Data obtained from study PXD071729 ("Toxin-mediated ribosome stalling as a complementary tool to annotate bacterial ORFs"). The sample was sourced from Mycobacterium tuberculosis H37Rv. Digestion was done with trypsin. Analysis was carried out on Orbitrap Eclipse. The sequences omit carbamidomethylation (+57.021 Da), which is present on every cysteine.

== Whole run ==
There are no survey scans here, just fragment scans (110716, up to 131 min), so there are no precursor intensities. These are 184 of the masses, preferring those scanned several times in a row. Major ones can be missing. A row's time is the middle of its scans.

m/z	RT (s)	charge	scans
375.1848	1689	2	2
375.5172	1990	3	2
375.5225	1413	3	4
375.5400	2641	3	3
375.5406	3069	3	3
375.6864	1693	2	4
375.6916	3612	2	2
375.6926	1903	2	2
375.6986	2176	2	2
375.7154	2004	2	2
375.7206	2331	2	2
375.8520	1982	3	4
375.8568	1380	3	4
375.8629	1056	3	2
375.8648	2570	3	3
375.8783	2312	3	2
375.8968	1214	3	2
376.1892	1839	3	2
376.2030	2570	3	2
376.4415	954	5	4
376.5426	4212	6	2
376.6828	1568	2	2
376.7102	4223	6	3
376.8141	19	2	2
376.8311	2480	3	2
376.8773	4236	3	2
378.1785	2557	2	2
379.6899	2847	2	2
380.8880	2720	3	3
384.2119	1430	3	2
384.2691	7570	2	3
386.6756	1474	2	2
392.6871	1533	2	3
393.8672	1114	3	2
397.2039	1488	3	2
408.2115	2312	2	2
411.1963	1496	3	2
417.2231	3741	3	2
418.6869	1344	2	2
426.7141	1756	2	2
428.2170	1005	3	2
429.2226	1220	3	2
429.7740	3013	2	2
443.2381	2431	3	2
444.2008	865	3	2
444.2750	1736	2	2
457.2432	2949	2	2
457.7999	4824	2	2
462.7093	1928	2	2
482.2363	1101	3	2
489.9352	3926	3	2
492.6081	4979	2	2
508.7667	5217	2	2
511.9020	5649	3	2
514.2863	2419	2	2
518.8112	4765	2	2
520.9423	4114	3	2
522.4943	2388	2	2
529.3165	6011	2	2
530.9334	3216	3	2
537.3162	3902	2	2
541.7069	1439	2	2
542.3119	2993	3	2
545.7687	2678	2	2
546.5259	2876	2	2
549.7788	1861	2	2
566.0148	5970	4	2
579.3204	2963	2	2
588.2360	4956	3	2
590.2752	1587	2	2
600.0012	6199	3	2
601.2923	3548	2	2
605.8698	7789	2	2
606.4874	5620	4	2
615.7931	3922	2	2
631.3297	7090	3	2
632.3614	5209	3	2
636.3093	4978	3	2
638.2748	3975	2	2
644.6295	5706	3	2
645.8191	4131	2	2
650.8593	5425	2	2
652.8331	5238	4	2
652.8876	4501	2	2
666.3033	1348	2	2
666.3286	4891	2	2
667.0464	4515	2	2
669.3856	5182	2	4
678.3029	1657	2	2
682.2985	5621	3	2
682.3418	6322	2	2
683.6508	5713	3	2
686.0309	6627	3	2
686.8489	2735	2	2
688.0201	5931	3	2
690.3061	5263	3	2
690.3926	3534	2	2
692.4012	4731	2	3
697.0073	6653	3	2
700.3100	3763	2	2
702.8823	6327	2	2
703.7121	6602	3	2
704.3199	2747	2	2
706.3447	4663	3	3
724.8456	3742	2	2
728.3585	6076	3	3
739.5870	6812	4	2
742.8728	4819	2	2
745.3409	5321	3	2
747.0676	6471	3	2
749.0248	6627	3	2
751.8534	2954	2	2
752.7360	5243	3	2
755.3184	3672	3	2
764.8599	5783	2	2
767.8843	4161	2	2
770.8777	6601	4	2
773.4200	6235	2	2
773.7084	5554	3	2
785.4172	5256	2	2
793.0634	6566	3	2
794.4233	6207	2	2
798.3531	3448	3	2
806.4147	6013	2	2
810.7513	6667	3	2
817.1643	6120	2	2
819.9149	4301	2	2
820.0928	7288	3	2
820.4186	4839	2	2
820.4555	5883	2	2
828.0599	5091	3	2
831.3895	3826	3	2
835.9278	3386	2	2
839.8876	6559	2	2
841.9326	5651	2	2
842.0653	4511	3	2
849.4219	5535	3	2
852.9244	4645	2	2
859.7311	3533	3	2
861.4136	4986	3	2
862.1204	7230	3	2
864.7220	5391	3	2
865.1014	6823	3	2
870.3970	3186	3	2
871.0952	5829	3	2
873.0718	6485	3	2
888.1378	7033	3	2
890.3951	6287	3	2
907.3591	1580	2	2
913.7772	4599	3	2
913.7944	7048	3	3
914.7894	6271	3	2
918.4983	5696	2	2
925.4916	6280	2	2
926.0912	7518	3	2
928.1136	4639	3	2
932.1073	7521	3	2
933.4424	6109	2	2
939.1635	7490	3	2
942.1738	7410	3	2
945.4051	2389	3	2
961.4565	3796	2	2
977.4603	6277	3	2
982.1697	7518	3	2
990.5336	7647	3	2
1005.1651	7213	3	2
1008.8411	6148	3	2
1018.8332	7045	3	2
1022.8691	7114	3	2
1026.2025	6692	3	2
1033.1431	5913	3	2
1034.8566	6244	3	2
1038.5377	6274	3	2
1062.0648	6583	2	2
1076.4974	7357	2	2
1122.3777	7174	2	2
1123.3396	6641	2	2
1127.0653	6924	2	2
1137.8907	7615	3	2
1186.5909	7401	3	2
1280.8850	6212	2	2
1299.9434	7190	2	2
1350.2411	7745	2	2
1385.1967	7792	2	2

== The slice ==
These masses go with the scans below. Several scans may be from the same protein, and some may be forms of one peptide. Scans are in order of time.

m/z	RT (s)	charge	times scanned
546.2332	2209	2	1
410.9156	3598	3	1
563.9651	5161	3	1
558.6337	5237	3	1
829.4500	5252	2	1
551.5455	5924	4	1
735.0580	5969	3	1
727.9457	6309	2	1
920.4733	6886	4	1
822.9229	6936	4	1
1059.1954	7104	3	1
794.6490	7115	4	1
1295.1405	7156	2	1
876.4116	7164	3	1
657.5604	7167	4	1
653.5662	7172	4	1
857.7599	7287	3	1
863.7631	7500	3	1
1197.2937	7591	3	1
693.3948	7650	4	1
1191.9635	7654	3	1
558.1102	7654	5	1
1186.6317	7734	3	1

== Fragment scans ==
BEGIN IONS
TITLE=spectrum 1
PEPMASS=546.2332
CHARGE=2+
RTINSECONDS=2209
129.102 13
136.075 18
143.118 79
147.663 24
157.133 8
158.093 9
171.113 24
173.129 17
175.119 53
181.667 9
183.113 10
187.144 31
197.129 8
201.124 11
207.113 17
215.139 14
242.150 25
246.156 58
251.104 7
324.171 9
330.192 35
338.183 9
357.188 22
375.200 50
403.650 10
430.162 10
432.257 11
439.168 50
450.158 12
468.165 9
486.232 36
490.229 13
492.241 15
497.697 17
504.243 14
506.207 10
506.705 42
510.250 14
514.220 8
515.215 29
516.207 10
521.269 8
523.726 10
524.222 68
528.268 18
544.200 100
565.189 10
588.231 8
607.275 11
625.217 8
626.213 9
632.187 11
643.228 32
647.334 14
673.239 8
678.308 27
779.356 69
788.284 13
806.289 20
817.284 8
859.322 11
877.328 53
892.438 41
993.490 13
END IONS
Likeliest peptide: TIAYDEEAR plus an aluminium ion in place of three protons (+23.958 Da), site not determined, high
Protein: Chaperonin GroEL 2 (groEL2, P9WPE7)
Assigned peaks: 136.075 -> immonium Y | 158.093 -> y(1)-NH3 | 175.119 -> y(1) | 187.144 -> a(2) | 197.129 -> b(2)-H2O | 215.139 -> b(2) | 246.156 -> y(2) | 357.188 -> y(3)-H2O | 375.200 -> y(3) | 403.650 -> y(6)²⁺ | 430.162 -> y(7)-H2O²⁺ | 439.168 -> y(7)²⁺ | 486.232 -> y(4)-H2O | 504.243 -> y(4) | 588.231 -> b(5) | 625.217 -> y(5)-H2O | 643.228 -> y(5) | 788.284 -> y(6)-H2O | 806.289 -> y(6) | 859.322 -> y(7)-H2O | 877.328 -> y(7)

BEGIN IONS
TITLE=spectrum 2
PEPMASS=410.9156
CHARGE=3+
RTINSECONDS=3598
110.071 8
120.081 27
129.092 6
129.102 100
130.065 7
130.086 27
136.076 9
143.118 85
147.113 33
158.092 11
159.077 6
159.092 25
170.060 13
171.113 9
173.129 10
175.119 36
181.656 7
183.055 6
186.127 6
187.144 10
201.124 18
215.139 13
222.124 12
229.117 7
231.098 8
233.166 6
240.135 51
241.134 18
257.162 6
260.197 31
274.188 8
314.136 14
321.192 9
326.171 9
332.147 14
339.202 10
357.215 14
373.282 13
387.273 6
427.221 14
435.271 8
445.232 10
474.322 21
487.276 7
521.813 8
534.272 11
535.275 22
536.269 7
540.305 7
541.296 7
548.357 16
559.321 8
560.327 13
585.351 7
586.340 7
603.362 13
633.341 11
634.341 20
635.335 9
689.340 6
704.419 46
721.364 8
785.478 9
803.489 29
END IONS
Likeliest peptide: AVEKVTETLLK, very high
Protein: Chaperonin GroEL 2 (groEL2, P9WPE7)
Assigned peaks: 129.102 -> y(1)-H2O | 130.086 -> y(1)-NH3 | 143.118 -> a(2) | 147.113 -> y(1) | 171.113 -> b(2) | 187.144 -> y(3)²⁺ | 260.197 -> y(2) | 314.136 -> internal-TET-H2O | 332.147 -> internal-TET | 339.202 -> internal-VEK-H2O | 357.215 -> internal-VEK | 373.282 -> y(3) | 445.232 -> internal-TETL | 474.322 -> y(4) | 521.813 -> y(9)-H2O²⁺ | 586.340 -> y(5)-NH3 | 704.419 -> y(6) | 785.478 -> y(7)-H2O | 803.489 -> y(7)

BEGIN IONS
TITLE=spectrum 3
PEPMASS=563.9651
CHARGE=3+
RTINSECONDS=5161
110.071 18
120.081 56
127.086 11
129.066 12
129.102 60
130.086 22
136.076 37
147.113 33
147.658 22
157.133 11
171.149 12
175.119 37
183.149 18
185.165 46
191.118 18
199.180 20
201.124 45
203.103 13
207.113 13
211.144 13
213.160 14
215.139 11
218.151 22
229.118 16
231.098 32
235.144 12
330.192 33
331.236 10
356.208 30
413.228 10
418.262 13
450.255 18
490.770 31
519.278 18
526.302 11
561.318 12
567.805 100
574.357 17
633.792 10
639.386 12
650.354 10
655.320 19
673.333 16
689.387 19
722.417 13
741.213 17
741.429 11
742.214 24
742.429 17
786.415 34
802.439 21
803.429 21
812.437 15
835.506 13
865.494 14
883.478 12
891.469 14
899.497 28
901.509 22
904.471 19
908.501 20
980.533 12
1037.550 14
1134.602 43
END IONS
Likeliest peptide: KW[Dioxidation]GAPTITNDGVSIAK, moderate
Protein: Chaperonin GroEL 2 (groEL2, P9WPE7), if the peptide is right
Assigned peaks: 129.102 -> y(1)-H2O | 130.086 -> y(1)-NH3 | 147.113 -> y(1) | 201.124 -> y(2)-NH3 | 218.151 -> y(2) | 331.236 -> y(3) | 418.262 -> y(4) | 574.357 -> y(6) | 655.320 -> b(6)-H2O | 673.333 -> b(6) | 689.387 -> y(7) | 786.415 -> b(7) | 803.429 -> y(8) | 904.471 -> y(9)

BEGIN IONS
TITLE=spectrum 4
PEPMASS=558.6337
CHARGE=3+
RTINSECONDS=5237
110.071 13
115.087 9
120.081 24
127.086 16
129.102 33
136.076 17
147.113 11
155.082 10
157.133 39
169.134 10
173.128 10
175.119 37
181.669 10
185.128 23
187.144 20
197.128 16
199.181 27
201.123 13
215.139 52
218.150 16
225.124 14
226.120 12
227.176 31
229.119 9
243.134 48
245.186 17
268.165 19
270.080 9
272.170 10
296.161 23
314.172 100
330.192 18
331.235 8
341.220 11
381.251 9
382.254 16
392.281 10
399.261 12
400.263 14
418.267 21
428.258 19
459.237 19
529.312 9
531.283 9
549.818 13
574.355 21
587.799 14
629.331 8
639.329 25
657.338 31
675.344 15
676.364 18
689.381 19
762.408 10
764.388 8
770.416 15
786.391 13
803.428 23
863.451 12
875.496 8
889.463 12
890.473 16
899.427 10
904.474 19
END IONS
Likeliest peptide: KW[Oxidation]GAPTITNDGVSIAK, moderate
Protein: Chaperonin GroEL 2 (groEL2, P9WPE7), if the peptide is right
Assigned peaks: 129.102 -> y(1)-H2O | 147.113 -> y(1) | 201.123 -> y(2)-NH3 | 218.150 -> y(2) | 226.120 -> internal-GAP | 331.235 -> y(3) | 400.263 -> y(4)-H2O | 418.267 -> y(4) | 459.237 -> b(4) | 574.355 -> y(6) | 639.329 -> b(6)-H2O | 657.338 -> b(6) | 689.381 -> y(7) | 764.388 -> b(15)²⁺ | 770.416 -> b(7) | 786.391 -> y(8)-NH3 | 803.428 -> y(8) | 904.474 -> y(9)

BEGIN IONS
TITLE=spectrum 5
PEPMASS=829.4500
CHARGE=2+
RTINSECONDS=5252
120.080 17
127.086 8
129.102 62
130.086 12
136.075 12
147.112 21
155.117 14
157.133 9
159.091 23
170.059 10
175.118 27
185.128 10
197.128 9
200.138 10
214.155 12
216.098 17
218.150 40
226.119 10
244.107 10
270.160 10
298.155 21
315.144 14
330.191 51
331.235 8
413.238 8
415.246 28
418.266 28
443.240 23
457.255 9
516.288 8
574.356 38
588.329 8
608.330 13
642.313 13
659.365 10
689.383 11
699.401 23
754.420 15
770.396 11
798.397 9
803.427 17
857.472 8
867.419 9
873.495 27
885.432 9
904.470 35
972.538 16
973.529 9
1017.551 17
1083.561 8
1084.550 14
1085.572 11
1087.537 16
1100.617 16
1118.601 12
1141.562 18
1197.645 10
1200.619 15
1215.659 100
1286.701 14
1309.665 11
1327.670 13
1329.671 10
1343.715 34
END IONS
Likeliest peptide: KWGAPTITNDGVSIAK, very high
Protein: Chaperonin GroEL 2 (groEL2, P9WPE7)
Assigned peaks: 129.102 -> y(1)-H2O | 130.086 -> y(1)-NH3 | 147.112 -> y(1) | 157.133 -> internal-IA-CO | 159.091 -> immonium W | 185.128 -> internal-IA | 200.138 -> y(2)-H2O | 216.098 -> internal-TN | 218.150 -> y(2) | 226.119 -> internal-GAP | 244.107 -> internal-WG | 298.155 -> b(2)-NH3 | 315.144 -> internal-WGA | 331.235 -> y(3) | 413.238 -> internal-PTIT | 415.246 -> a(4) | 418.266 -> y(4) | 443.240 -> b(4) | 574.356 -> y(6) | 608.330 -> y(12)²⁺ | 642.313 -> internal-PTITND | 689.383 -> y(7) | 754.420 -> b(7) | 803.427 -> y(8) | 904.470 -> y(9) | 1017.551 -> y(10) | 1084.550 -> b(10) | 1118.601 -> y(11) | 1141.562 -> b(11) | 1197.645 -> y(12)-H2O | 1215.659 -> y(12) | 1286.701 -> y(13) | 1309.665 -> b(13)-H2O | 1327.670 -> b(13) | 1343.715 -> y(14)

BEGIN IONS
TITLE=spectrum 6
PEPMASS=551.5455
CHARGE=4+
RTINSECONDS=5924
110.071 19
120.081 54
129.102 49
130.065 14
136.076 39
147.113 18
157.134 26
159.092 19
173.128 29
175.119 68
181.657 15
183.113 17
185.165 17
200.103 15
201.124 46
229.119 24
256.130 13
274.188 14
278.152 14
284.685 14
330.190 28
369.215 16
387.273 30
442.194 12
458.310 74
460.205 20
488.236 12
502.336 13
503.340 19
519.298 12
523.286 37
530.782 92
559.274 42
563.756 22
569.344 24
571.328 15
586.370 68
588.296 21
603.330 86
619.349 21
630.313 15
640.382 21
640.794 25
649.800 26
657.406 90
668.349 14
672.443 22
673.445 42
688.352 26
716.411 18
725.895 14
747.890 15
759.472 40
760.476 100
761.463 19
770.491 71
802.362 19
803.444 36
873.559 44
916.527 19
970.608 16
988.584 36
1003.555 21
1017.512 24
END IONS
Likeliest peptide: KTDDVAGDGTTTATVLAQALVR, very high
Protein: Chaperonin GroEL 2 (groEL2, P9WPE7)
Assigned peaks: 175.119 -> y(1) | 274.188 -> y(2) | 387.273 -> y(3) | 442.194 -> b(4)-H2O | 458.310 -> y(4) | 460.205 -> b(4) | 559.274 -> b(5) | 569.344 -> y(5)-NH3 | 586.370 -> y(5) | 630.313 -> b(6) | 640.382 -> y(6)-NH3 | 657.406 -> y(6) | 770.491 -> y(7) | 802.362 -> b(8) | 970.608 -> y(9)

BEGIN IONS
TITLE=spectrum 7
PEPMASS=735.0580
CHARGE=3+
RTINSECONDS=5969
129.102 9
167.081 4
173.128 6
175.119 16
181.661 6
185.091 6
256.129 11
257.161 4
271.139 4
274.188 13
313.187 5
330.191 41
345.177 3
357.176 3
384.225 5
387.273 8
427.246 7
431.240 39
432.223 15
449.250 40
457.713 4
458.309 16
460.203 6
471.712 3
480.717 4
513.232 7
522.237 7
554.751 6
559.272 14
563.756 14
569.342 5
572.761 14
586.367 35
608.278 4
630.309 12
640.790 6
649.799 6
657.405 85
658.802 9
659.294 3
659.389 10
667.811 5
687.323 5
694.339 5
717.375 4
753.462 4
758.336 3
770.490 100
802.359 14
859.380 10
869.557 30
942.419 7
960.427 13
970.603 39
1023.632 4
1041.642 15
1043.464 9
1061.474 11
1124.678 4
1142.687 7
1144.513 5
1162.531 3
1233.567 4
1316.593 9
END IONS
The same neutral mass as scan 6, in a different charge state. Recurring here: that scan's y(1), y(2), y(3), y(4), y(5), y(6), y(7) and y(9).
Likeliest peptide: KTDDVAGDGTTTATVLAQALVR, very high
Protein: Chaperonin GroEL 2 (groEL2, P9WPE7)
Assigned peaks: 175.119 -> y(1) | 257.161 -> y(2)-NH3 | 271.139 -> internal-AQA | 274.188 -> y(2) | 313.187 -> internal-LAQ | 345.177 -> b(3) | 384.225 -> internal-LAQA | 387.273 -> y(3) | 458.309 -> y(4) | 460.203 -> b(4) | 471.712 -> b(10)-H2O²⁺ | 480.717 -> b(10)²⁺ | 522.237 -> b(11)-H2O²⁺ | 559.272 -> b(5) | 569.342 -> y(5)-NH3 | 572.761 -> b(12)-H2O²⁺ | 586.367 -> y(5) | 608.278 -> b(13)-H2O²⁺ | 630.309 -> b(6) | 657.405 -> y(6) | 658.802 -> b(14)-H2O²⁺ | 659.294 -> b(14)-NH3²⁺ | 667.811 -> b(14)²⁺ | 753.462 -> y(7)-NH3 | 770.490 -> y(7) | 802.359 -> b(8) | 859.380 -> b(9) | 869.557 -> y(8) | 942.419 -> b(10)-H2O | 960.427 -> b(10) | 970.603 -> y(9) | 1023.632 -> y(10)-H2O | 1041.642 -> y(10) | 1043.464 -> b(11)-H2O | 1061.474 -> b(11) | 1124.678 -> y(11)-H2O | 1142.687 -> y(11) | 1144.513 -> b(12)-H2O | 1162.531 -> b(12) | 1233.567 -> b(13) | 1316.593 -> b(14)-H2O

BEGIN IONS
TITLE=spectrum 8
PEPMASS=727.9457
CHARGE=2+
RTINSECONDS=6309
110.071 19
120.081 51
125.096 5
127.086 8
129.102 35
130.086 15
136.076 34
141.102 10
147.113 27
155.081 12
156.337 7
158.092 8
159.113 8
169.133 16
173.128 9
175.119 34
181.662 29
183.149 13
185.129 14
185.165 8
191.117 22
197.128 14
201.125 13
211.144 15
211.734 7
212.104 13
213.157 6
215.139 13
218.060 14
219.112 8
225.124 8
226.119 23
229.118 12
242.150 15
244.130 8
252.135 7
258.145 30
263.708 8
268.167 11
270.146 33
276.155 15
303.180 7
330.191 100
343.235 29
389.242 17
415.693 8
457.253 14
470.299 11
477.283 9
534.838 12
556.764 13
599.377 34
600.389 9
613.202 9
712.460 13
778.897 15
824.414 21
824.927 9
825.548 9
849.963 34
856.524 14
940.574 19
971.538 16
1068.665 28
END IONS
Likeliest peptide: VSTVKDLLPLLEK, very high
Protein: Chaperonin GroEL 2 (groEL2, P9WPE7)
Assigned peaks: 129.102 -> y(1)-H2O | 130.086 -> y(1)-NH3 | 147.113 -> y(1) | 159.113 -> a(2) | 258.145 -> y(2)-H2O | 270.146 -> b(3)-H2O | 276.155 -> y(2) | 389.242 -> y(3) | 470.299 -> internal-KDLL | 477.283 -> b(9)²⁺ | 534.838 -> y(9)²⁺ | 599.377 -> y(5) | 712.460 -> y(6) | 825.548 -> y(7) | 856.524 -> b(8) | 940.574 -> y(8) | 1068.665 -> y(9)

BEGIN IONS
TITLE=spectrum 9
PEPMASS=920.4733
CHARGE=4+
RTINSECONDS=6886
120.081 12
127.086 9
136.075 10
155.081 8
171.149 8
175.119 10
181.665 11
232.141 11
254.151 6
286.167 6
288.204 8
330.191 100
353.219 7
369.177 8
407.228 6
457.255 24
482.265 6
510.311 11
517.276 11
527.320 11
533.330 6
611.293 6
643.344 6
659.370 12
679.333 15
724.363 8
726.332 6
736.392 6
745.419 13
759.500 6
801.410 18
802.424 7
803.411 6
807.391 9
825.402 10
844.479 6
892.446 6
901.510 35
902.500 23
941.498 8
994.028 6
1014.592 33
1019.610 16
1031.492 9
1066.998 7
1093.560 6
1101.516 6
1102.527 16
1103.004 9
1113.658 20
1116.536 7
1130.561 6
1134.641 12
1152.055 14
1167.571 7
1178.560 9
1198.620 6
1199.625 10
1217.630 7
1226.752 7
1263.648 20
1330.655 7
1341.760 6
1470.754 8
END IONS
Likeliest peptide: FDKGYISGYFVTDPERQEAVLEDPYILLVSSK, high
Protein: Chaperonin GroEL 2 (groEL2, P9WPE7)
Assigned peaks: 120.081 -> immonium F | 136.075 -> immonium Y | 510.311 -> y(9)²⁺ | 533.330 -> y(5) | 611.293 -> b(5) | 724.363 -> b(6) | 759.500 -> y(7) | 801.410 -> y(21)³⁺ | 902.500 -> y(16)²⁺ | 1019.610 -> y(9) | 1031.492 -> b(9) | 1066.998 -> b(18)²⁺ | 1102.527 -> b(19)²⁺ | 1134.641 -> y(10) | 1152.055 -> b(20)²⁺ | 1178.560 -> b(10) | 1330.655 -> b(23)²⁺
Probably co-isolated: GPVDEDLVLGVTLIADGR (2+, m/z 920.00): 155.081 -> b(2) | 175.119 -> y(1) | 232.141 -> y(2) | 254.151 -> b(3) | 369.177 -> b(4) | 726.332 -> b(7) | 745.419 -> y(7) | 825.402 -> b(8) | 901.510 -> y(9) | 1014.592 -> y(10) | 1113.658 -> y(11) | 1226.752 -> y(12)

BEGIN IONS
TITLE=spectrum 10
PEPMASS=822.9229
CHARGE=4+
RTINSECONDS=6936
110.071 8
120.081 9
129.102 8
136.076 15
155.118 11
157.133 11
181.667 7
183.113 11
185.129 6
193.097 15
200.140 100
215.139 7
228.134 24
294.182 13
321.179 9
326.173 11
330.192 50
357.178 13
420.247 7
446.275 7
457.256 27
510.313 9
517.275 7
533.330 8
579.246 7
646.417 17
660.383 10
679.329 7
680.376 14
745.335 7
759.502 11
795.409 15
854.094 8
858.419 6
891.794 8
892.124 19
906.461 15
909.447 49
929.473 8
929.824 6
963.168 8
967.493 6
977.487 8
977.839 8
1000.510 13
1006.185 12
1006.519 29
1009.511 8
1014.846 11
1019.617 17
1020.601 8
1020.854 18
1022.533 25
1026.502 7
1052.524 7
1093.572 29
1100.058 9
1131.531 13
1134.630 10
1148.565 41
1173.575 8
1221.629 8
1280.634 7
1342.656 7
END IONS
Relative to scan 9, this peptide measures about 390.20 Da lighter. Recurring here: that scan's y(5), y(7), y(9) and y(9)²⁺.
Likeliest peptide: GYISGYFVTDPERQEAVLEDPYILLVSSK, high
Protein: Chaperonin GroEL 2 (groEL2, P9WPE7)
Assigned peaks: 120.081 -> immonium F | 129.102 -> y(1)-H2O | 136.076 -> immonium Y | 193.097 -> a(2) | 321.179 -> y(3) | 420.247 -> y(4) | 510.313 -> y(9)²⁺ | 533.330 -> y(5) | 646.417 -> y(6) | 680.376 -> y(12)-NH3²⁺ | 759.502 -> y(7) | 1019.617 -> y(9)
Probably co-isolated: ALTTAGDDLASDLQAINDSFGTLR (3+, m/z 822.41): 185.129 -> b(2) | 446.275 -> y(4) | 745.335 -> b(8) | 858.419 -> b(9) | 909.447 -> y(8) | 1022.533 -> y(9) | 1093.572 -> y(10) | 1221.629 -> y(11)

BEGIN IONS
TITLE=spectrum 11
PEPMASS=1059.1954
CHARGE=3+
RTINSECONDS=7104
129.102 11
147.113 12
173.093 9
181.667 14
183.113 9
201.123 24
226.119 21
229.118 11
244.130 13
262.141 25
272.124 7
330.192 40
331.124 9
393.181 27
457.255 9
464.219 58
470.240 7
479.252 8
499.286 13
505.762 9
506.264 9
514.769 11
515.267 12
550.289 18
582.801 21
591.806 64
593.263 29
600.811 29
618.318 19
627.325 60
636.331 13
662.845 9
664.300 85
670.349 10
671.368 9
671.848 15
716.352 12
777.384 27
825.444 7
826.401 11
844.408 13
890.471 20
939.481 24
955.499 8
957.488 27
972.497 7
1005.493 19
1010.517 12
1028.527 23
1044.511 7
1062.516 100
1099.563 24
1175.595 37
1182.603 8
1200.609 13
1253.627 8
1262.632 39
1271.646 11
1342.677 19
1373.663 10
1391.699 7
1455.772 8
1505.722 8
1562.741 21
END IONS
Likeliest peptide: EVETKEQIAATAAISAGDQSIGDLIAEAMDK, very high
Protein: Chaperonin GroEL 2 (groEL2, P9WPE7)
Assigned peaks: 129.102 -> y(1)-H2O | 147.113 -> y(1) | 173.093 -> internal-AT | 201.123 -> a(2) | 229.118 -> b(2) | 244.130 -> y(2)-H2O | 262.141 -> y(2) | 272.124 -> internal-AEA | 331.124 -> internal-DQS | 393.181 -> y(3) | 464.219 -> y(4) | 470.240 -> b(8)-H2O²⁺ | 479.252 -> b(8)²⁺ | 499.286 -> internal-KEQI | 505.762 -> b(9)-H2O²⁺ | 506.264 -> b(9)-H2O²⁺ isotope | 514.769 -> b(9)²⁺ | 515.267 -> b(9)²⁺ isotope | 550.289 -> b(10)²⁺ | 591.806 -> b(11)-H2O²⁺ | 593.263 -> y(5) | 600.811 -> b(11)²⁺ | 627.325 -> b(12)-H2O²⁺ | 636.331 -> b(12)²⁺ | 662.845 -> b(13)-H2O²⁺ | 664.300 -> y(6) | 671.848 -> b(13)²⁺ | 716.352 -> b(6) | 777.384 -> y(7) | 826.401 -> b(7)-H2O | 844.408 -> b(7) | 890.471 -> y(8) | 939.481 -> b(8)-H2O | 957.488 -> b(8) | 1005.493 -> y(9) | 1010.517 -> b(9)-H2O | 1028.527 -> b(9) | 1044.511 -> y(10)-H2O | 1062.516 -> y(10) | 1099.563 -> b(10) | 1175.595 -> y(11) | 1182.603 -> b(11)-H2O | 1200.609 -> b(11) | 1253.627 -> b(12)-H2O | 1262.632 -> y(12) | 1271.646 -> b(12) | 1342.677 -> b(13) | 1373.663 -> y(13)-NH3 | 1455.772 -> b(14) | 1505.722 -> y(14) | 1562.741 -> y(15)

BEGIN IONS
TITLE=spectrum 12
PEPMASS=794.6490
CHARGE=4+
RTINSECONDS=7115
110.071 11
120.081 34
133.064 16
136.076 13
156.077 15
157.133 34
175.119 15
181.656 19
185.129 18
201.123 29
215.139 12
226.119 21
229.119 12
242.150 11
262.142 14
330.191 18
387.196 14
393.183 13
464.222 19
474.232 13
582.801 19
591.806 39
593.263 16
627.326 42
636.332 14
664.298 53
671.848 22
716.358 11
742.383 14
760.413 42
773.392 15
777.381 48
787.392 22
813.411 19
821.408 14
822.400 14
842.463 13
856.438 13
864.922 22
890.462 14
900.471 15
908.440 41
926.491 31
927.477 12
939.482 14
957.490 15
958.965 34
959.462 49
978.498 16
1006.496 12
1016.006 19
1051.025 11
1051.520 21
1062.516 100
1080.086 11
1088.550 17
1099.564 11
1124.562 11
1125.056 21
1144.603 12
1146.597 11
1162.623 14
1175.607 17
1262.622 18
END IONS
Same neutral mass as scan 11, at another charge and at about the same time. The peaks in common include that scan's y(4), y(5), y(6), y(7), y(8), y(10), y(11) and y(12).
Likeliest peptide: EVETKEQIAATAAISAGDQSIGDLIAEAMDK, very high
Protein: Chaperonin GroEL 2 (groEL2, P9WPE7)
Assigned peaks: 157.133 -> internal-IA-CO | 185.129 -> internal-IA | 201.123 -> a(2) | 229.119 -> b(2) | 242.150 -> internal-QI | 262.142 -> y(2) | 393.183 -> y(3) | 464.222 -> y(4) | 591.806 -> b(11)-H2O²⁺ | 593.263 -> y(5) | 627.326 -> b(12)-H2O²⁺ | 636.332 -> b(12)²⁺ | 664.298 -> y(6) | 671.848 -> b(13)²⁺ | 716.358 -> b(6) | 777.381 -> y(7) | 890.462 -> y(8) | 908.440 -> y(18)-H2O²⁺ | 939.482 -> b(8)-H2O | 957.490 -> b(8) | 1062.516 -> y(10) | 1099.564 -> b(10) | 1175.607 -> y(11) | 1262.622 -> y(12)

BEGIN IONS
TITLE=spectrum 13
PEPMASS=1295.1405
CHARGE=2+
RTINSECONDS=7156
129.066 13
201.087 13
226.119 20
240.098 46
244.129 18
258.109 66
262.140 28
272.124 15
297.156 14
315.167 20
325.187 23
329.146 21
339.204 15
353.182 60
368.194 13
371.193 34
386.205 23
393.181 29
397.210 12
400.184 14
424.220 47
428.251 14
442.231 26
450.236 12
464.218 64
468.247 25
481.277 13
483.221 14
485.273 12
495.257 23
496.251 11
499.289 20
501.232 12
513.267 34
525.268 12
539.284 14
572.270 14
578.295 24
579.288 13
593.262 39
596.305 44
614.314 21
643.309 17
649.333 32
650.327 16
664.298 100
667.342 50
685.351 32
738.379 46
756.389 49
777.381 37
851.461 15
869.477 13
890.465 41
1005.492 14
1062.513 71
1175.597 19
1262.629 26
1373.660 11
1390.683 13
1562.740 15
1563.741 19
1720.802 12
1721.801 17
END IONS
Compared with scan 11, the neutral mass is about 586.30 Da lighter. Recurring here: scan 11's y(6), y(7), y(8), y(9), y(10), y(11), y(12) and y(15). Moved by the same mass: scan 11's b(7) to 258.109 (b(2) here), b(8) to 371.193 (b(3) here), b(9) to 442.231 (b(4) here), b(10) to 513.267 (b(5) here), b(11) to 614.314 (b(6) here).
Likeliest peptide: EQIAATAAISAGDQSIGDLIAEAMDK, very high
Protein: Chaperonin GroEL 2 (groEL2, P9WPE7)
Assigned peaks: 129.066 -> internal-AG | 201.087 -> internal-AE | 240.098 -> b(2)-H2O | 244.129 -> y(2)-H2O | 258.109 -> b(2) | 262.140 -> y(2) | 272.124 -> internal-AEA | 315.167 -> internal-AATA | 353.182 -> b(3)-H2O | 371.193 -> b(3) | 386.205 -> internal-QSIG | 393.181 -> y(3) | 424.220 -> b(4)-H2O | 442.231 -> b(4) | 464.218 -> y(4) | 485.273 -> a(5) | 495.257 -> b(5)-H2O | 513.267 -> b(5) | 593.262 -> y(5) | 596.305 -> b(6)-H2O | 614.314 -> b(6) | 664.298 -> y(6) | 667.342 -> b(7)-H2O | 685.351 -> b(7) | 738.379 -> b(8)-H2O | 756.389 -> b(8) | 777.381 -> y(7) | 851.461 -> b(9)-H2O | 869.477 -> b(9) | 890.465 -> y(8) | 1005.492 -> y(9) | 1062.513 -> y(10) | 1175.597 -> y(11) | 1262.629 -> y(12) | 1373.660 -> y(13)-NH3 | 1390.683 -> y(13) | 1562.740 -> y(15) | 1563.741 -> y(15) isotope | 1720.802 -> y(17) | 1721.801 -> y(17) isotope

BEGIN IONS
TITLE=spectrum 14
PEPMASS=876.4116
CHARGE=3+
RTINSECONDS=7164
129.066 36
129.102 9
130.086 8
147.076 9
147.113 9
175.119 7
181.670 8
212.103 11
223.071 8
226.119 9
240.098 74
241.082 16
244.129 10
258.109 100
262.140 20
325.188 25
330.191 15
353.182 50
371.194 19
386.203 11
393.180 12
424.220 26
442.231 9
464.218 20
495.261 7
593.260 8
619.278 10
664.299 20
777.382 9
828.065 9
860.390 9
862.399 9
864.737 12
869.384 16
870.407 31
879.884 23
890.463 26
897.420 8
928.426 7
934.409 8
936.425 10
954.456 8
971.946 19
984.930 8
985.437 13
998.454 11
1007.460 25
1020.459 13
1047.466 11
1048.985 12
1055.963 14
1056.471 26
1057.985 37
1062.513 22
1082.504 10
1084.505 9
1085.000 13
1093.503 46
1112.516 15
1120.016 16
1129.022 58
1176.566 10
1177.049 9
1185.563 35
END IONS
Compared with scan 13, the neutral mass is about 37.95 Da heavier. Recurring here: that scan's y(2), y(3), y(4), y(5), y(6), y(7), y(8) and y(10).
Likeliest peptide: EQIAATAAISAGDQSIGDLIAEAMDK + a calcium ion in place of two protons (+37.947 Da) (site open), high
Protein: Chaperonin GroEL 2 (groEL2, P9WPE7)
Assigned peaks: 129.066 -> internal-AG | 129.102 -> y(1)-H2O | 130.086 -> y(1)-NH3 | 147.113 -> y(1) | 240.098 -> b(2)-H2O | 241.082 -> b(2)-NH3 | 244.129 -> y(2)-H2O | 258.109 -> b(2) | 262.140 -> y(2) | 353.182 -> b(3)-H2O | 371.194 -> b(3) | 386.203 -> internal-QSIG | 393.180 -> y(3) | 424.220 -> b(4)-H2O | 442.231 -> b(4) | 464.218 -> y(4) | 495.261 -> b(5)-H2O | 593.260 -> y(5) | 664.299 -> y(6) | 777.382 -> y(7) | 870.407 -> parent-H2O³⁺ | 879.884 -> y(17)²⁺ | 890.463 -> y(8) | 936.425 -> y(18)²⁺ | 971.946 -> y(19)²⁺ | 998.454 -> y(20)-H2O²⁺ | 1007.460 -> y(20)²⁺ | 1048.985 -> y(21)-H2O²⁺ | 1057.985 -> y(21)²⁺ | 1062.513 -> y(10) | 1084.505 -> y(22)-H2O²⁺ | 1085.000 -> y(22)-H2O²⁺ isotope | 1093.503 -> y(22)²⁺ | 1120.016 -> y(23)-H2O²⁺ | 1129.022 -> y(23)²⁺ | 1176.566 -> y(24)-H2O²⁺ | 1177.049 -> y(24)-NH3²⁺ | 1185.563 -> y(24)²⁺

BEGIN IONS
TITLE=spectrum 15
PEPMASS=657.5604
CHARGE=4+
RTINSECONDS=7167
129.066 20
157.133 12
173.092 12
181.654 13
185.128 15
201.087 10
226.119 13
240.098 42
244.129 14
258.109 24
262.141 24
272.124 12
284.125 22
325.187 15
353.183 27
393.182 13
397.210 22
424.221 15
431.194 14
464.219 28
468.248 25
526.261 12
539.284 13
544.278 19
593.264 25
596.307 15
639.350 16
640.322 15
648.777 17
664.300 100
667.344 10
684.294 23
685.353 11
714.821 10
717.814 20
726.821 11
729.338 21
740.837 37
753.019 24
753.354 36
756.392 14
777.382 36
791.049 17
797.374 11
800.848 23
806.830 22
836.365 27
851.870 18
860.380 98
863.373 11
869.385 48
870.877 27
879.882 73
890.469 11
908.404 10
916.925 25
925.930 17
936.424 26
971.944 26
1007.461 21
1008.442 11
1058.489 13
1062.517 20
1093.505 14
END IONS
Same neutral mass as scan 14, at another charge and at about the same time. Recurring here: that scan's y(7), y(8), y(10), y(17)²⁺, y(18)²⁺, y(19)²⁺, y(20)²⁺ and y(22)²⁺.
Likeliest peptide: EQIAATAAISAGDQSIGDLIAEAMDK and a calcium ion in place of two protons (+37.947 Da), position not fixed by the fragments, high
Protein: Chaperonin GroEL 2 (groEL2, P9WPE7)
Assigned peaks: 129.066 -> internal-AG | 157.133 -> internal-IA-CO | 173.092 -> internal-AT | 185.128 -> internal-IA | 201.087 -> internal-AE | 240.098 -> b(2)-H2O | 244.129 -> y(2)-H2O | 258.109 -> b(2) | 262.141 -> y(2) | 272.124 -> internal-AEA | 353.183 -> b(3)-H2O | 393.182 -> y(3) | 424.221 -> b(4)-H2O | 464.219 -> y(4) | 593.264 -> y(5) | 596.307 -> b(6)-H2O | 664.300 -> y(6) | 667.344 -> b(7)-H2O | 685.353 -> b(7) | 756.392 -> b(8) | 777.382 -> y(7) | 800.848 -> y(15)²⁺ | 836.365 -> y(16)²⁺ | 870.877 -> y(17)-H2O²⁺ | 879.882 -> y(17)²⁺ | 890.469 -> y(8) | 936.424 -> y(18)²⁺ | 971.944 -> y(19)²⁺ | 1007.461 -> y(20)²⁺ | 1062.517 -> y(10) | 1093.505 -> y(22)²⁺

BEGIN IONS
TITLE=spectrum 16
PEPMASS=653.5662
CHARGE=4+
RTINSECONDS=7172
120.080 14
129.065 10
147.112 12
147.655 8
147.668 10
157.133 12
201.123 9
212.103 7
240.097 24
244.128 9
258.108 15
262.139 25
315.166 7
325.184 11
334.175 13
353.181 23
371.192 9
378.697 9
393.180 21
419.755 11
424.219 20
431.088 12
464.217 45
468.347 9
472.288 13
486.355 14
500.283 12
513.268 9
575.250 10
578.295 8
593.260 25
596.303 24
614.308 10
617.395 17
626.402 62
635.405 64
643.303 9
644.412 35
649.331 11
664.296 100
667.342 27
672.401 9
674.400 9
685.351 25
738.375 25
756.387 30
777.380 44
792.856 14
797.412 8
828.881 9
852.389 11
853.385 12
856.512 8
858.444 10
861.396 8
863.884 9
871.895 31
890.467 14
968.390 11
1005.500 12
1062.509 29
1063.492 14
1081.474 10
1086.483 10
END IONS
Against scan 13, the neutral mass is about 21.97 Da heavier. The peaks in common include scan 13's y(2), y(3), y(4), y(5), y(6), y(7), y(8) and y(10).
Likeliest peptide: EQIAATAAISAGDQSIGDLIAEAMDK and a sodium ion in place of a proton (+21.982 Da), position not fixed by the fragments, high
Protein: Chaperonin GroEL 2 (groEL2, P9WPE7)
Assigned peaks: 129.065 -> internal-AG | 147.112 -> y(1) | 201.123 -> internal-IS | 240.097 -> b(2)-H2O | 244.128 -> y(2)-H2O | 258.108 -> b(2) | 262.139 -> y(2) | 315.166 -> internal-AATA | 353.181 -> b(3)-H2O | 371.192 -> b(3) | 393.180 -> y(3) | 424.219 -> b(4)-H2O | 464.217 -> y(4) | 513.268 -> b(5) | 575.250 -> y(5)-H2O | 593.260 -> y(5) | 596.303 -> b(6)-H2O | 614.308 -> b(6) | 664.296 -> y(6) | 667.342 -> b(7)-H2O | 685.351 -> b(7) | 738.375 -> b(8)-H2O | 756.387 -> b(8) | 777.380 -> y(7) | 792.856 -> y(15)²⁺ | 871.895 -> y(17)²⁺ | 890.467 -> y(8) | 1062.509 -> y(10)

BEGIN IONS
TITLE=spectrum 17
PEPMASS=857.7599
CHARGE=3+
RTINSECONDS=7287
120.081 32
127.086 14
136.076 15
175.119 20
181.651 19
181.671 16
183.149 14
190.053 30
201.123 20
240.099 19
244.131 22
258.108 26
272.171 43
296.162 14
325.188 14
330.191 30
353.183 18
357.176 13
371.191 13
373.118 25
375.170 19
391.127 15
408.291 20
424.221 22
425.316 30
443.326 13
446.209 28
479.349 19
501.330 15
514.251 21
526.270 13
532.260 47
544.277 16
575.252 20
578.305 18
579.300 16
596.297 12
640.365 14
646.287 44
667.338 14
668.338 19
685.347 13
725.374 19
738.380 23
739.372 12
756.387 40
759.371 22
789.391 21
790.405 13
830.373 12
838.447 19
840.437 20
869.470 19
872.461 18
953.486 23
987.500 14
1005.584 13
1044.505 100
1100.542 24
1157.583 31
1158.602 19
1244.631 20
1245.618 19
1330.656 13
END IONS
Relative to scan 13, the neutral mass is about 18.01 Da lighter. Shared peaks include scan 13's b(2), b(3), b(7), b(8) and b(9). Shifted by that mass: scan 13's y(2) to 244.131, y(3) to 375.170, y(4) to 446.209, y(5) to 575.252, y(6) to 646.287.
Likeliest peptide: EQIAATAAISAGDQSIGDLIAEAMD[Dehydrated]K, high
Protein: Chaperonin GroEL 2 (groEL2, P9WPE7)
Assigned peaks: 201.123 -> internal-IS | 240.099 -> b(2)-H2O | 244.131 -> y(2) | 258.108 -> b(2) | 353.183 -> b(3)-H2O | 371.191 -> b(3) | 375.170 -> y(3) | 424.221 -> b(4)-H2O | 446.209 -> y(4) | 514.251 -> y(10)-NH3²⁺ | 575.252 -> y(5) | 579.300 -> y(11)²⁺ | 596.297 -> b(6)-H2O | 646.287 -> y(6) | 667.338 -> b(7)-H2O | 668.338 -> b(7)-NH3 | 685.347 -> b(7) | 738.380 -> b(8)-H2O | 739.372 -> b(8)-NH3 | 756.387 -> b(8) | 759.371 -> y(7) | 869.470 -> b(9) | 872.461 -> y(8) | 987.500 -> y(9) | 1044.505 -> y(10) | 1157.583 -> y(11) | 1244.631 -> y(12)

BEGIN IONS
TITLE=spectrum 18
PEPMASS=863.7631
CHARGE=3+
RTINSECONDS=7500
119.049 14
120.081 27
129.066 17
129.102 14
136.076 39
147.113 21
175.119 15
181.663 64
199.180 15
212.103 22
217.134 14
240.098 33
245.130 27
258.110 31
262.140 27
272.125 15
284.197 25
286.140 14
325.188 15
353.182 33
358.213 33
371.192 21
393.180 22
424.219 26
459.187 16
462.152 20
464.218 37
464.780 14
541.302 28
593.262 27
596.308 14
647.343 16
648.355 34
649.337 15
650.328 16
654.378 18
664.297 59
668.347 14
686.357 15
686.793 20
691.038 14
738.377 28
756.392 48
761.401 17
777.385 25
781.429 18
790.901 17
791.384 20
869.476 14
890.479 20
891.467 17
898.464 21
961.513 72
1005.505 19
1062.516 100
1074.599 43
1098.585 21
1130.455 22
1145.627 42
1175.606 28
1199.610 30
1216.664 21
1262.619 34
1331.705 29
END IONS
Same neutral mass as scan 13, in a different charge state, but 6 min later. Recurring here: that scan's y(5), y(6), y(7), y(8), y(9), y(10), y(11) and y(12).
Likeliest peptide: EQIAATAAISAGDQSIGDLIAEAMDK, very high
Protein: Chaperonin GroEL 2 (groEL2, P9WPE7)
Assigned peaks: 129.066 -> internal-AG | 129.102 -> y(1)-H2O | 147.113 -> y(1) | 240.098 -> b(2)-H2O | 258.110 -> b(2) | 262.140 -> y(2) | 272.125 -> internal-AEA | 286.140 -> internal-IGD | 353.182 -> b(3)-H2O | 371.192 -> b(3) | 393.180 -> y(3) | 424.219 -> b(4)-H2O | 464.218 -> y(4) | 593.262 -> y(5) | 596.308 -> b(6)-H2O | 664.297 -> y(6) | 738.377 -> b(8)-H2O | 756.392 -> b(8) | 777.385 -> y(7) | 869.476 -> b(9) | 890.479 -> y(8) | 1005.505 -> y(9) | 1062.516 -> y(10) | 1175.606 -> y(11) | 1199.610 -> b(13) | 1262.619 -> y(12)
Probably co-isolated: LLGIDAAIVGDLMATVR (2+, m/z 864.49): 175.119 -> y(1) | 284.197 -> b(3) | 961.513 -> y(9) | 1074.599 -> y(10) | 1331.705 -> y(13)

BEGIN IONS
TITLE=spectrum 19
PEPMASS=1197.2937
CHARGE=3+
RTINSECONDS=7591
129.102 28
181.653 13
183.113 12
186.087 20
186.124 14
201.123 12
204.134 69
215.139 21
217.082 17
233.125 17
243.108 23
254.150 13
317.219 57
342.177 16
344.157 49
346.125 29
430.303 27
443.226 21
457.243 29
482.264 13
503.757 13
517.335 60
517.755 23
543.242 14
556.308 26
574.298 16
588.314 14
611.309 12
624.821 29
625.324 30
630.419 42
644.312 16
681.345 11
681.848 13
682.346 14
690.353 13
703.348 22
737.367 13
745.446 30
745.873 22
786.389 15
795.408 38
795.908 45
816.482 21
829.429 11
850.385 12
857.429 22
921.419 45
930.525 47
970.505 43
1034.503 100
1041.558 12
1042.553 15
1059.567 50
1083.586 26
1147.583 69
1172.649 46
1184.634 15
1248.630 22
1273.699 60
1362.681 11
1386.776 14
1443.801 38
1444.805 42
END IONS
Likeliest peptide: KAM[Oxidation]LQDM[Oxidation]AILTGGQVISEEVGLTLENADLSLLGK, very high
Protein: Chaperonin GroEL 2 (groEL2, P9WPE7)
Assigned peaks: 129.102 -> y(1)-H2O | 183.113 -> b(2)-NH3 | 186.087 -> internal-GQ | 186.124 -> y(2)-H2O | 201.123 -> internal-IS | 204.134 -> y(2) | 215.139 -> internal-LT | 217.082 -> internal-SE | 243.108 -> internal-GGQ | 317.219 -> y(3) | 342.177 -> internal-GGQV | 344.157 -> internal-TGGQ | 346.125 -> internal-SEE | 430.303 -> y(4) | 443.226 -> b(4)-NH3 | 517.335 -> y(5) | 517.755 -> b(9)²⁺ | 574.298 -> b(10)²⁺ | 588.314 -> b(5) | 624.821 -> b(11)²⁺ | 625.324 -> b(11)²⁺ isotope | 630.419 -> y(6) | 681.848 -> b(13)²⁺ | 682.346 -> b(13)²⁺ isotope | 703.348 -> b(6) | 737.367 -> b(14)-NH3²⁺ | 745.446 -> y(7) | 745.873 -> b(14)²⁺ | 786.389 -> b(15)-H2O²⁺ | 795.408 -> b(15)²⁺ | 795.908 -> b(15)²⁺ isotope | 816.482 -> y(8) | 850.385 -> b(7) | 921.419 -> b(8) | 930.525 -> y(9) | 970.505 -> b(9)-CH4SO | 1034.503 -> b(9) | 1041.558 -> y(10)-H2O | 1042.553 -> y(10)-NH3 | 1059.567 -> y(10) | 1083.586 -> b(10)-CH4SO | 1147.583 -> b(10) | 1172.649 -> y(11) | 1184.634 -> b(11)-CH4SO | 1248.630 -> b(11) | 1273.699 -> y(12) | 1362.681 -> b(13) | 1386.776 -> y(13) | 1443.801 -> y(14) | 1444.805 -> y(14) isotope

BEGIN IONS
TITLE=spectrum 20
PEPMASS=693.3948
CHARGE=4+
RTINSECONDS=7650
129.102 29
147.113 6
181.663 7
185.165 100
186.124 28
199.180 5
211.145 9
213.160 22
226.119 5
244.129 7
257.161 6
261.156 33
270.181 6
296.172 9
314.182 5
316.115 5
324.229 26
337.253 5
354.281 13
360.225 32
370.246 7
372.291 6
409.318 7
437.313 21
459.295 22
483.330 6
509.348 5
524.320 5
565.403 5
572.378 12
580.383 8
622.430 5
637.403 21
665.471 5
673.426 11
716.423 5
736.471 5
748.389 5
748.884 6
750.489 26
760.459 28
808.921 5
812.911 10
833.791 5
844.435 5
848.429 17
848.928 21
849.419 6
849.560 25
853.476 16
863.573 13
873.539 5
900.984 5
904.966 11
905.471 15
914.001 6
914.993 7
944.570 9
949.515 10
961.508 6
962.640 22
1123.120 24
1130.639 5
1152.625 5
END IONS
Likeliest peptide: VIGAGKPLLIIAEDVEGEALSTLVVNK with a sodium ion in place of a proton (+21.982 Da); the site is not settled, high
Protein: Chaperonin GroEL 2 (groEL2, P9WPE7)
Assigned peaks: 129.102 -> y(1)-H2O | 147.113 -> y(1) | 185.165 -> a(2) | 186.124 -> internal-GK | 211.145 -> internal-PL | 213.160 -> b(2) | 244.129 -> y(2)-NH3 | 257.161 -> internal-AGK | 261.156 -> y(2) | 270.181 -> b(3) | 314.182 -> internal-GAGK | 316.115 -> internal-AED | 324.229 -> internal-PLL | 360.225 -> y(3) | 437.313 -> internal-PLLI | 459.295 -> y(4) | 572.378 -> y(5) | 673.426 -> y(6) | 736.471 -> b(8) | 748.389 -> y(14)²⁺ | 748.884 -> y(14)²⁺ isotope | 760.459 -> y(7) | 812.911 -> y(15)²⁺ | 848.429 -> y(16)²⁺ | 848.928 -> y(16)²⁺ isotope | 849.560 -> b(9) | 853.476 -> y(25)³⁺ | 873.539 -> y(8) | 904.966 -> y(17)²⁺ | 905.471 -> y(17)²⁺ isotope | 914.001 -> b(18)²⁺ | 944.570 -> y(9) | 949.515 -> b(19)²⁺ | 961.508 -> y(18)²⁺ | 962.640 -> b(10) | 1123.120 -> y(21)²⁺ | 1130.639 -> y(11)

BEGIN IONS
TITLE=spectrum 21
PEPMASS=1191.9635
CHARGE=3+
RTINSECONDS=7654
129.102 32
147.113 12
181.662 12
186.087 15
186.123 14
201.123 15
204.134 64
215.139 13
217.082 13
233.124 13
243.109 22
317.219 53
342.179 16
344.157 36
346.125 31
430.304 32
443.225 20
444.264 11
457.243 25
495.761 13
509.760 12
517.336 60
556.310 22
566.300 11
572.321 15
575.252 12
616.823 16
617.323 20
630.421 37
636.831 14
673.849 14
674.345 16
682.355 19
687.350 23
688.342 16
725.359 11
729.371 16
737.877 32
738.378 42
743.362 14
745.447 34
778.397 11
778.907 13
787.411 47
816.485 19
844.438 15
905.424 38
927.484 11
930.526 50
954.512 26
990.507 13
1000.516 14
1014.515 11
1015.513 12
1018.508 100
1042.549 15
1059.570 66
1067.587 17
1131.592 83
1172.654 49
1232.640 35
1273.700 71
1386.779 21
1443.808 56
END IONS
Against scan 19, this peptide measures about 15.99 Da lighter. Recurring here: scan 19's y(7), y(8), y(9), y(10), y(11), y(12), y(13) and y(14). Shifted by that mass, divided by the ion's charge: scan 19's b(5) to 572.321, b(6) to 687.350, b(8) to 905.424, b(9) to 1018.508, b(9)²⁺ to 509.760.
Likeliest peptide: KAMLQDM[Oxidation]AILTGGQVISEEVGLTLENADLSLLGK, very high
Protein: Chaperonin GroEL 2 (groEL2, P9WPE7)
Assigned peaks: 129.102 -> y(1)-H2O | 147.113 -> y(1) | 186.087 -> internal-GQ | 186.123 -> y(2)-H2O | 201.123 -> internal-IS | 204.134 -> y(2) | 215.139 -> internal-LT | 217.082 -> internal-SE | 243.109 -> internal-GGQ | 317.219 -> y(3) | 342.179 -> internal-GGQV | 344.157 -> internal-TGGQ | 346.125 -> internal-SEE | 430.304 -> y(4) | 444.264 -> b(4) | 509.760 -> b(9)²⁺ | 517.336 -> y(5) | 566.300 -> b(10)²⁺ | 572.321 -> b(5) | 616.823 -> b(11)²⁺ | 617.323 -> b(11)²⁺ isotope | 630.421 -> y(6) | 673.849 -> b(13)²⁺ | 674.345 -> b(13)²⁺ isotope | 687.350 -> b(6) | 737.877 -> b(14)²⁺ | 738.378 -> b(14)²⁺ isotope | 745.447 -> y(7) | 778.397 -> b(15)-H2O²⁺ | 787.411 -> b(15)²⁺ | 816.485 -> y(8) | 905.424 -> b(8) | 930.526 -> y(9) | 954.512 -> b(9)-CH4SO | 990.507 -> a(9) | 1018.508 -> b(9) | 1042.549 -> y(10)-NH3 | 1059.570 -> y(10) | 1067.587 -> b(10)-CH4SO | 1131.592 -> b(10) | 1172.654 -> y(11) | 1232.640 -> b(11) | 1273.700 -> y(12) | 1386.779 -> y(13) | 1443.808 -> y(14)

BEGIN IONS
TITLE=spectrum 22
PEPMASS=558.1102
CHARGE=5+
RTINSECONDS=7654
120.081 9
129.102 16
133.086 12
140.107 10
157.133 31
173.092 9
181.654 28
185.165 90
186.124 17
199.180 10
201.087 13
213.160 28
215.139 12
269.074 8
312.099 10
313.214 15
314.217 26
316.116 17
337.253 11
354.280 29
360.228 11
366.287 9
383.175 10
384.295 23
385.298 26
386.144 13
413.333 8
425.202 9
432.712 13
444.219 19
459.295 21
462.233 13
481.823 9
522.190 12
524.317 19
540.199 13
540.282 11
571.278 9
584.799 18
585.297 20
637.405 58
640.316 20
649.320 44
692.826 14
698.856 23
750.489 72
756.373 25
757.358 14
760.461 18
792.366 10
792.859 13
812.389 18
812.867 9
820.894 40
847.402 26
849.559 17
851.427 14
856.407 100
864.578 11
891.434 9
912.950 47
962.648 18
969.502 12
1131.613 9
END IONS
Likeliest peptide: VIGAGKPLLIIAEDVEGEALSTLVVNK and a calcium ion in place of two protons (+37.947 Da), position not fixed by the fragments, low
Protein: Chaperonin GroEL 2 (groEL2, P9WPE7), if the peptide is right
Assigned peaks: 129.102 -> y(1)-H2O | 173.092 -> internal-AE-CO | 185.165 -> a(2) | 186.124 -> internal-GK | 201.087 -> internal-AE | 213.160 -> b(2) | 215.139 -> internal-TL | 316.116 -> internal-AED | 360.228 -> y(3) | 459.295 -> y(4) | 481.823 -> b(10)²⁺ | 584.799 -> y(11)²⁺ | 585.297 -> y(11)²⁺ isotope | 640.316 -> y(12)-H2O²⁺ | 649.320 -> y(12)²⁺ | 698.856 -> y(13)²⁺ | 756.373 -> y(14)²⁺ | 760.461 -> y(7) | 812.389 -> y(15)-NH3²⁺ | 820.894 -> y(15)²⁺ | 847.402 -> y(16)-H2O²⁺ | 849.559 -> b(9) | 856.407 -> y(16)²⁺ | 912.950 -> y(17)²⁺ | 962.648 -> b(10) | 969.502 -> y(18)²⁺

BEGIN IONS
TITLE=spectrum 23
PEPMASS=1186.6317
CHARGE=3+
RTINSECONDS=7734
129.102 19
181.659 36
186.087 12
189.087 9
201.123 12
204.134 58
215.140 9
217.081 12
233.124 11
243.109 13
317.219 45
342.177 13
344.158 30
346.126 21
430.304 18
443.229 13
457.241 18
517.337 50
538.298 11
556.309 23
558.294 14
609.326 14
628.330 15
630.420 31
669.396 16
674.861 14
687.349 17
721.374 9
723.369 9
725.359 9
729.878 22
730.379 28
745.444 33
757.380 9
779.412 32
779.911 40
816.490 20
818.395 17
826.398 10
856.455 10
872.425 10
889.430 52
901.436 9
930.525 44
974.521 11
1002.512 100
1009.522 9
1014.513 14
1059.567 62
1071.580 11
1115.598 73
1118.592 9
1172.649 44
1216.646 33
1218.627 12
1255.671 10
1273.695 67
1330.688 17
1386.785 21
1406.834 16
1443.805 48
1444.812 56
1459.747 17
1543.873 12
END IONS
Against scan 21, the neutral mass is about 16.00 Da lighter. The peaks in common include scan 21's y(7), y(8), y(9), y(10), y(11), y(12), y(13) and y(14). Shifted by that mass, divided by the ion's charge: that scan's b(8) to 889.430, b(9) to 1002.512, b(10) to 1115.598, b(10)²⁺ to 558.294, b(11) to 1216.646.
Likeliest peptide: KAMLQDMAILTGGQVISEEVGLTLENADLSLLGK, very high
Protein: Chaperonin GroEL 2 (groEL2, P9WPE7)
Assigned peaks: 129.102 -> y(1)-H2O | 186.087 -> internal-GQ | 189.087 -> internal-SE-CO | 201.123 -> internal-IS | 204.134 -> y(2) | 215.140 -> internal-LT | 217.081 -> internal-SE | 243.109 -> internal-GGQ | 317.219 -> y(3) | 342.177 -> internal-GGQV | 344.158 -> internal-TGGQ | 346.126 -> internal-SEE | 430.304 -> y(4) | 517.337 -> y(5) | 558.294 -> b(10)²⁺ | 628.330 -> b(12)-H2O²⁺ | 630.420 -> y(6) | 687.349 -> b(6) | 721.374 -> b(14)-NH3²⁺ | 729.878 -> b(14)²⁺ | 730.379 -> b(14)²⁺ isotope | 745.444 -> y(7) | 779.412 -> b(15)²⁺ | 779.911 -> b(15)²⁺ isotope | 816.490 -> y(8) | 818.395 -> b(7) | 889.430 -> b(8) | 930.525 -> y(9) | 974.521 -> a(9) | 1002.512 -> b(9) | 1059.567 -> y(10) | 1115.598 -> b(10) | 1172.649 -> y(11) | 1216.646 -> b(11) | 1255.671 -> b(12)-H2O | 1273.695 -> y(12) | 1330.688 -> b(13) | 1386.785 -> y(13) | 1443.805 -> y(14) | 1444.812 -> y(14) isotope

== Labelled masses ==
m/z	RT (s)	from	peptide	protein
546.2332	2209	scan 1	TIAYDEEAR with an aluminium ion in place of three protons (+23.958 Da); the site is not settled	groEL2
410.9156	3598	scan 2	AVEKVTETLLK	groEL2
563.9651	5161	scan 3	KW[Dioxidation]GAPTITNDGVSIAK (uncertain)	groEL2, if the peptide is right
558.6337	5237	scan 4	KW[Oxidation]GAPTITNDGVSIAK (uncertain)	groEL2, if the peptide is right
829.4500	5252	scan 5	KWGAPTITNDGVSIAK	groEL2
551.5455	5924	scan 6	KTDDVAGDGTTTATVLAQALVR	groEL2
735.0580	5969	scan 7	KTDDVAGDGTTTATVLAQALVR	groEL2
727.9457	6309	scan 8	VSTVKDLLPLLEK	groEL2
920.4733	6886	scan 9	FDKGYISGYFVTDPERQEAVLEDPYILLVSSK	groEL2
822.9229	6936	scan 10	GYISGYFVTDPERQEAVLEDPYILLVSSK	groEL2
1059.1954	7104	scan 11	EVETKEQIAATAAISAGDQSIGDLIAEAMDK	groEL2
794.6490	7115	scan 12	EVETKEQIAATAAISAGDQSIGDLIAEAMDK	groEL2
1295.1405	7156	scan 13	EQIAATAAISAGDQSIGDLIAEAMDK	groEL2
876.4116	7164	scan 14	EQIAATAAISAGDQSIGDLIAEAMDK + a calcium ion in place of two protons (+37.947 Da) (site open)	groEL2
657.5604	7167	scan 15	EQIAATAAISAGDQSIGDLIAEAMDK + a calcium ion in place of two protons (+37.947 Da) (site open)	groEL2
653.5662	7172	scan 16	EQIAATAAISAGDQSIGDLIAEAMDK and a sodium ion in place of a proton (+21.982 Da), position not fixed by the fragments	groEL2
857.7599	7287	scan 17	EQIAATAAISAGDQSIGDLIAEAMD[Dehydrated]K	groEL2
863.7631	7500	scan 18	EQIAATAAISAGDQSIGDLIAEAMDK	groEL2
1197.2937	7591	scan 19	KAM[Oxidation]LQDM[Oxidation]AILTGGQVISEEVGLTLENADLSLLGK	groEL2
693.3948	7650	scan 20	VIGAGKPLLIIAEDVEGEALSTLVVNK with a sodium ion in place of a proton (+21.982 Da); the site is not settled	groEL2
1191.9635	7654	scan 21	KAMLQDM[Oxidation]AILTGGQVISEEVGLTLENADLSLLGK	groEL2
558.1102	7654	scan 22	VIGAGKPLLIIAEDVEGEALSTLVVNK and a calcium ion in place of two protons (+37.947 Da), position not fixed by the fragments (only a guess)	groEL2, if the peptide is right
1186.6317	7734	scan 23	KAMLQDMAILTGGQVISEEVGLTLENADLSLLGK	groEL2

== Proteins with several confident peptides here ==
- Scans 1, 2, 5, 6, 7, 8, 9, 10, 11, 12, 13, 14, 15, 16, 17, 18, 19, 20, 21 and 23: 11 peptides of Chaperonin GroEL 2 (groEL2, P9WPE7). These scans cover residues 4-12, 42-57, 79-100, 122-132, 136-166, 193-264 and 284-317 of its 540 residues. Scans 3, 4 and 22 may belong here too.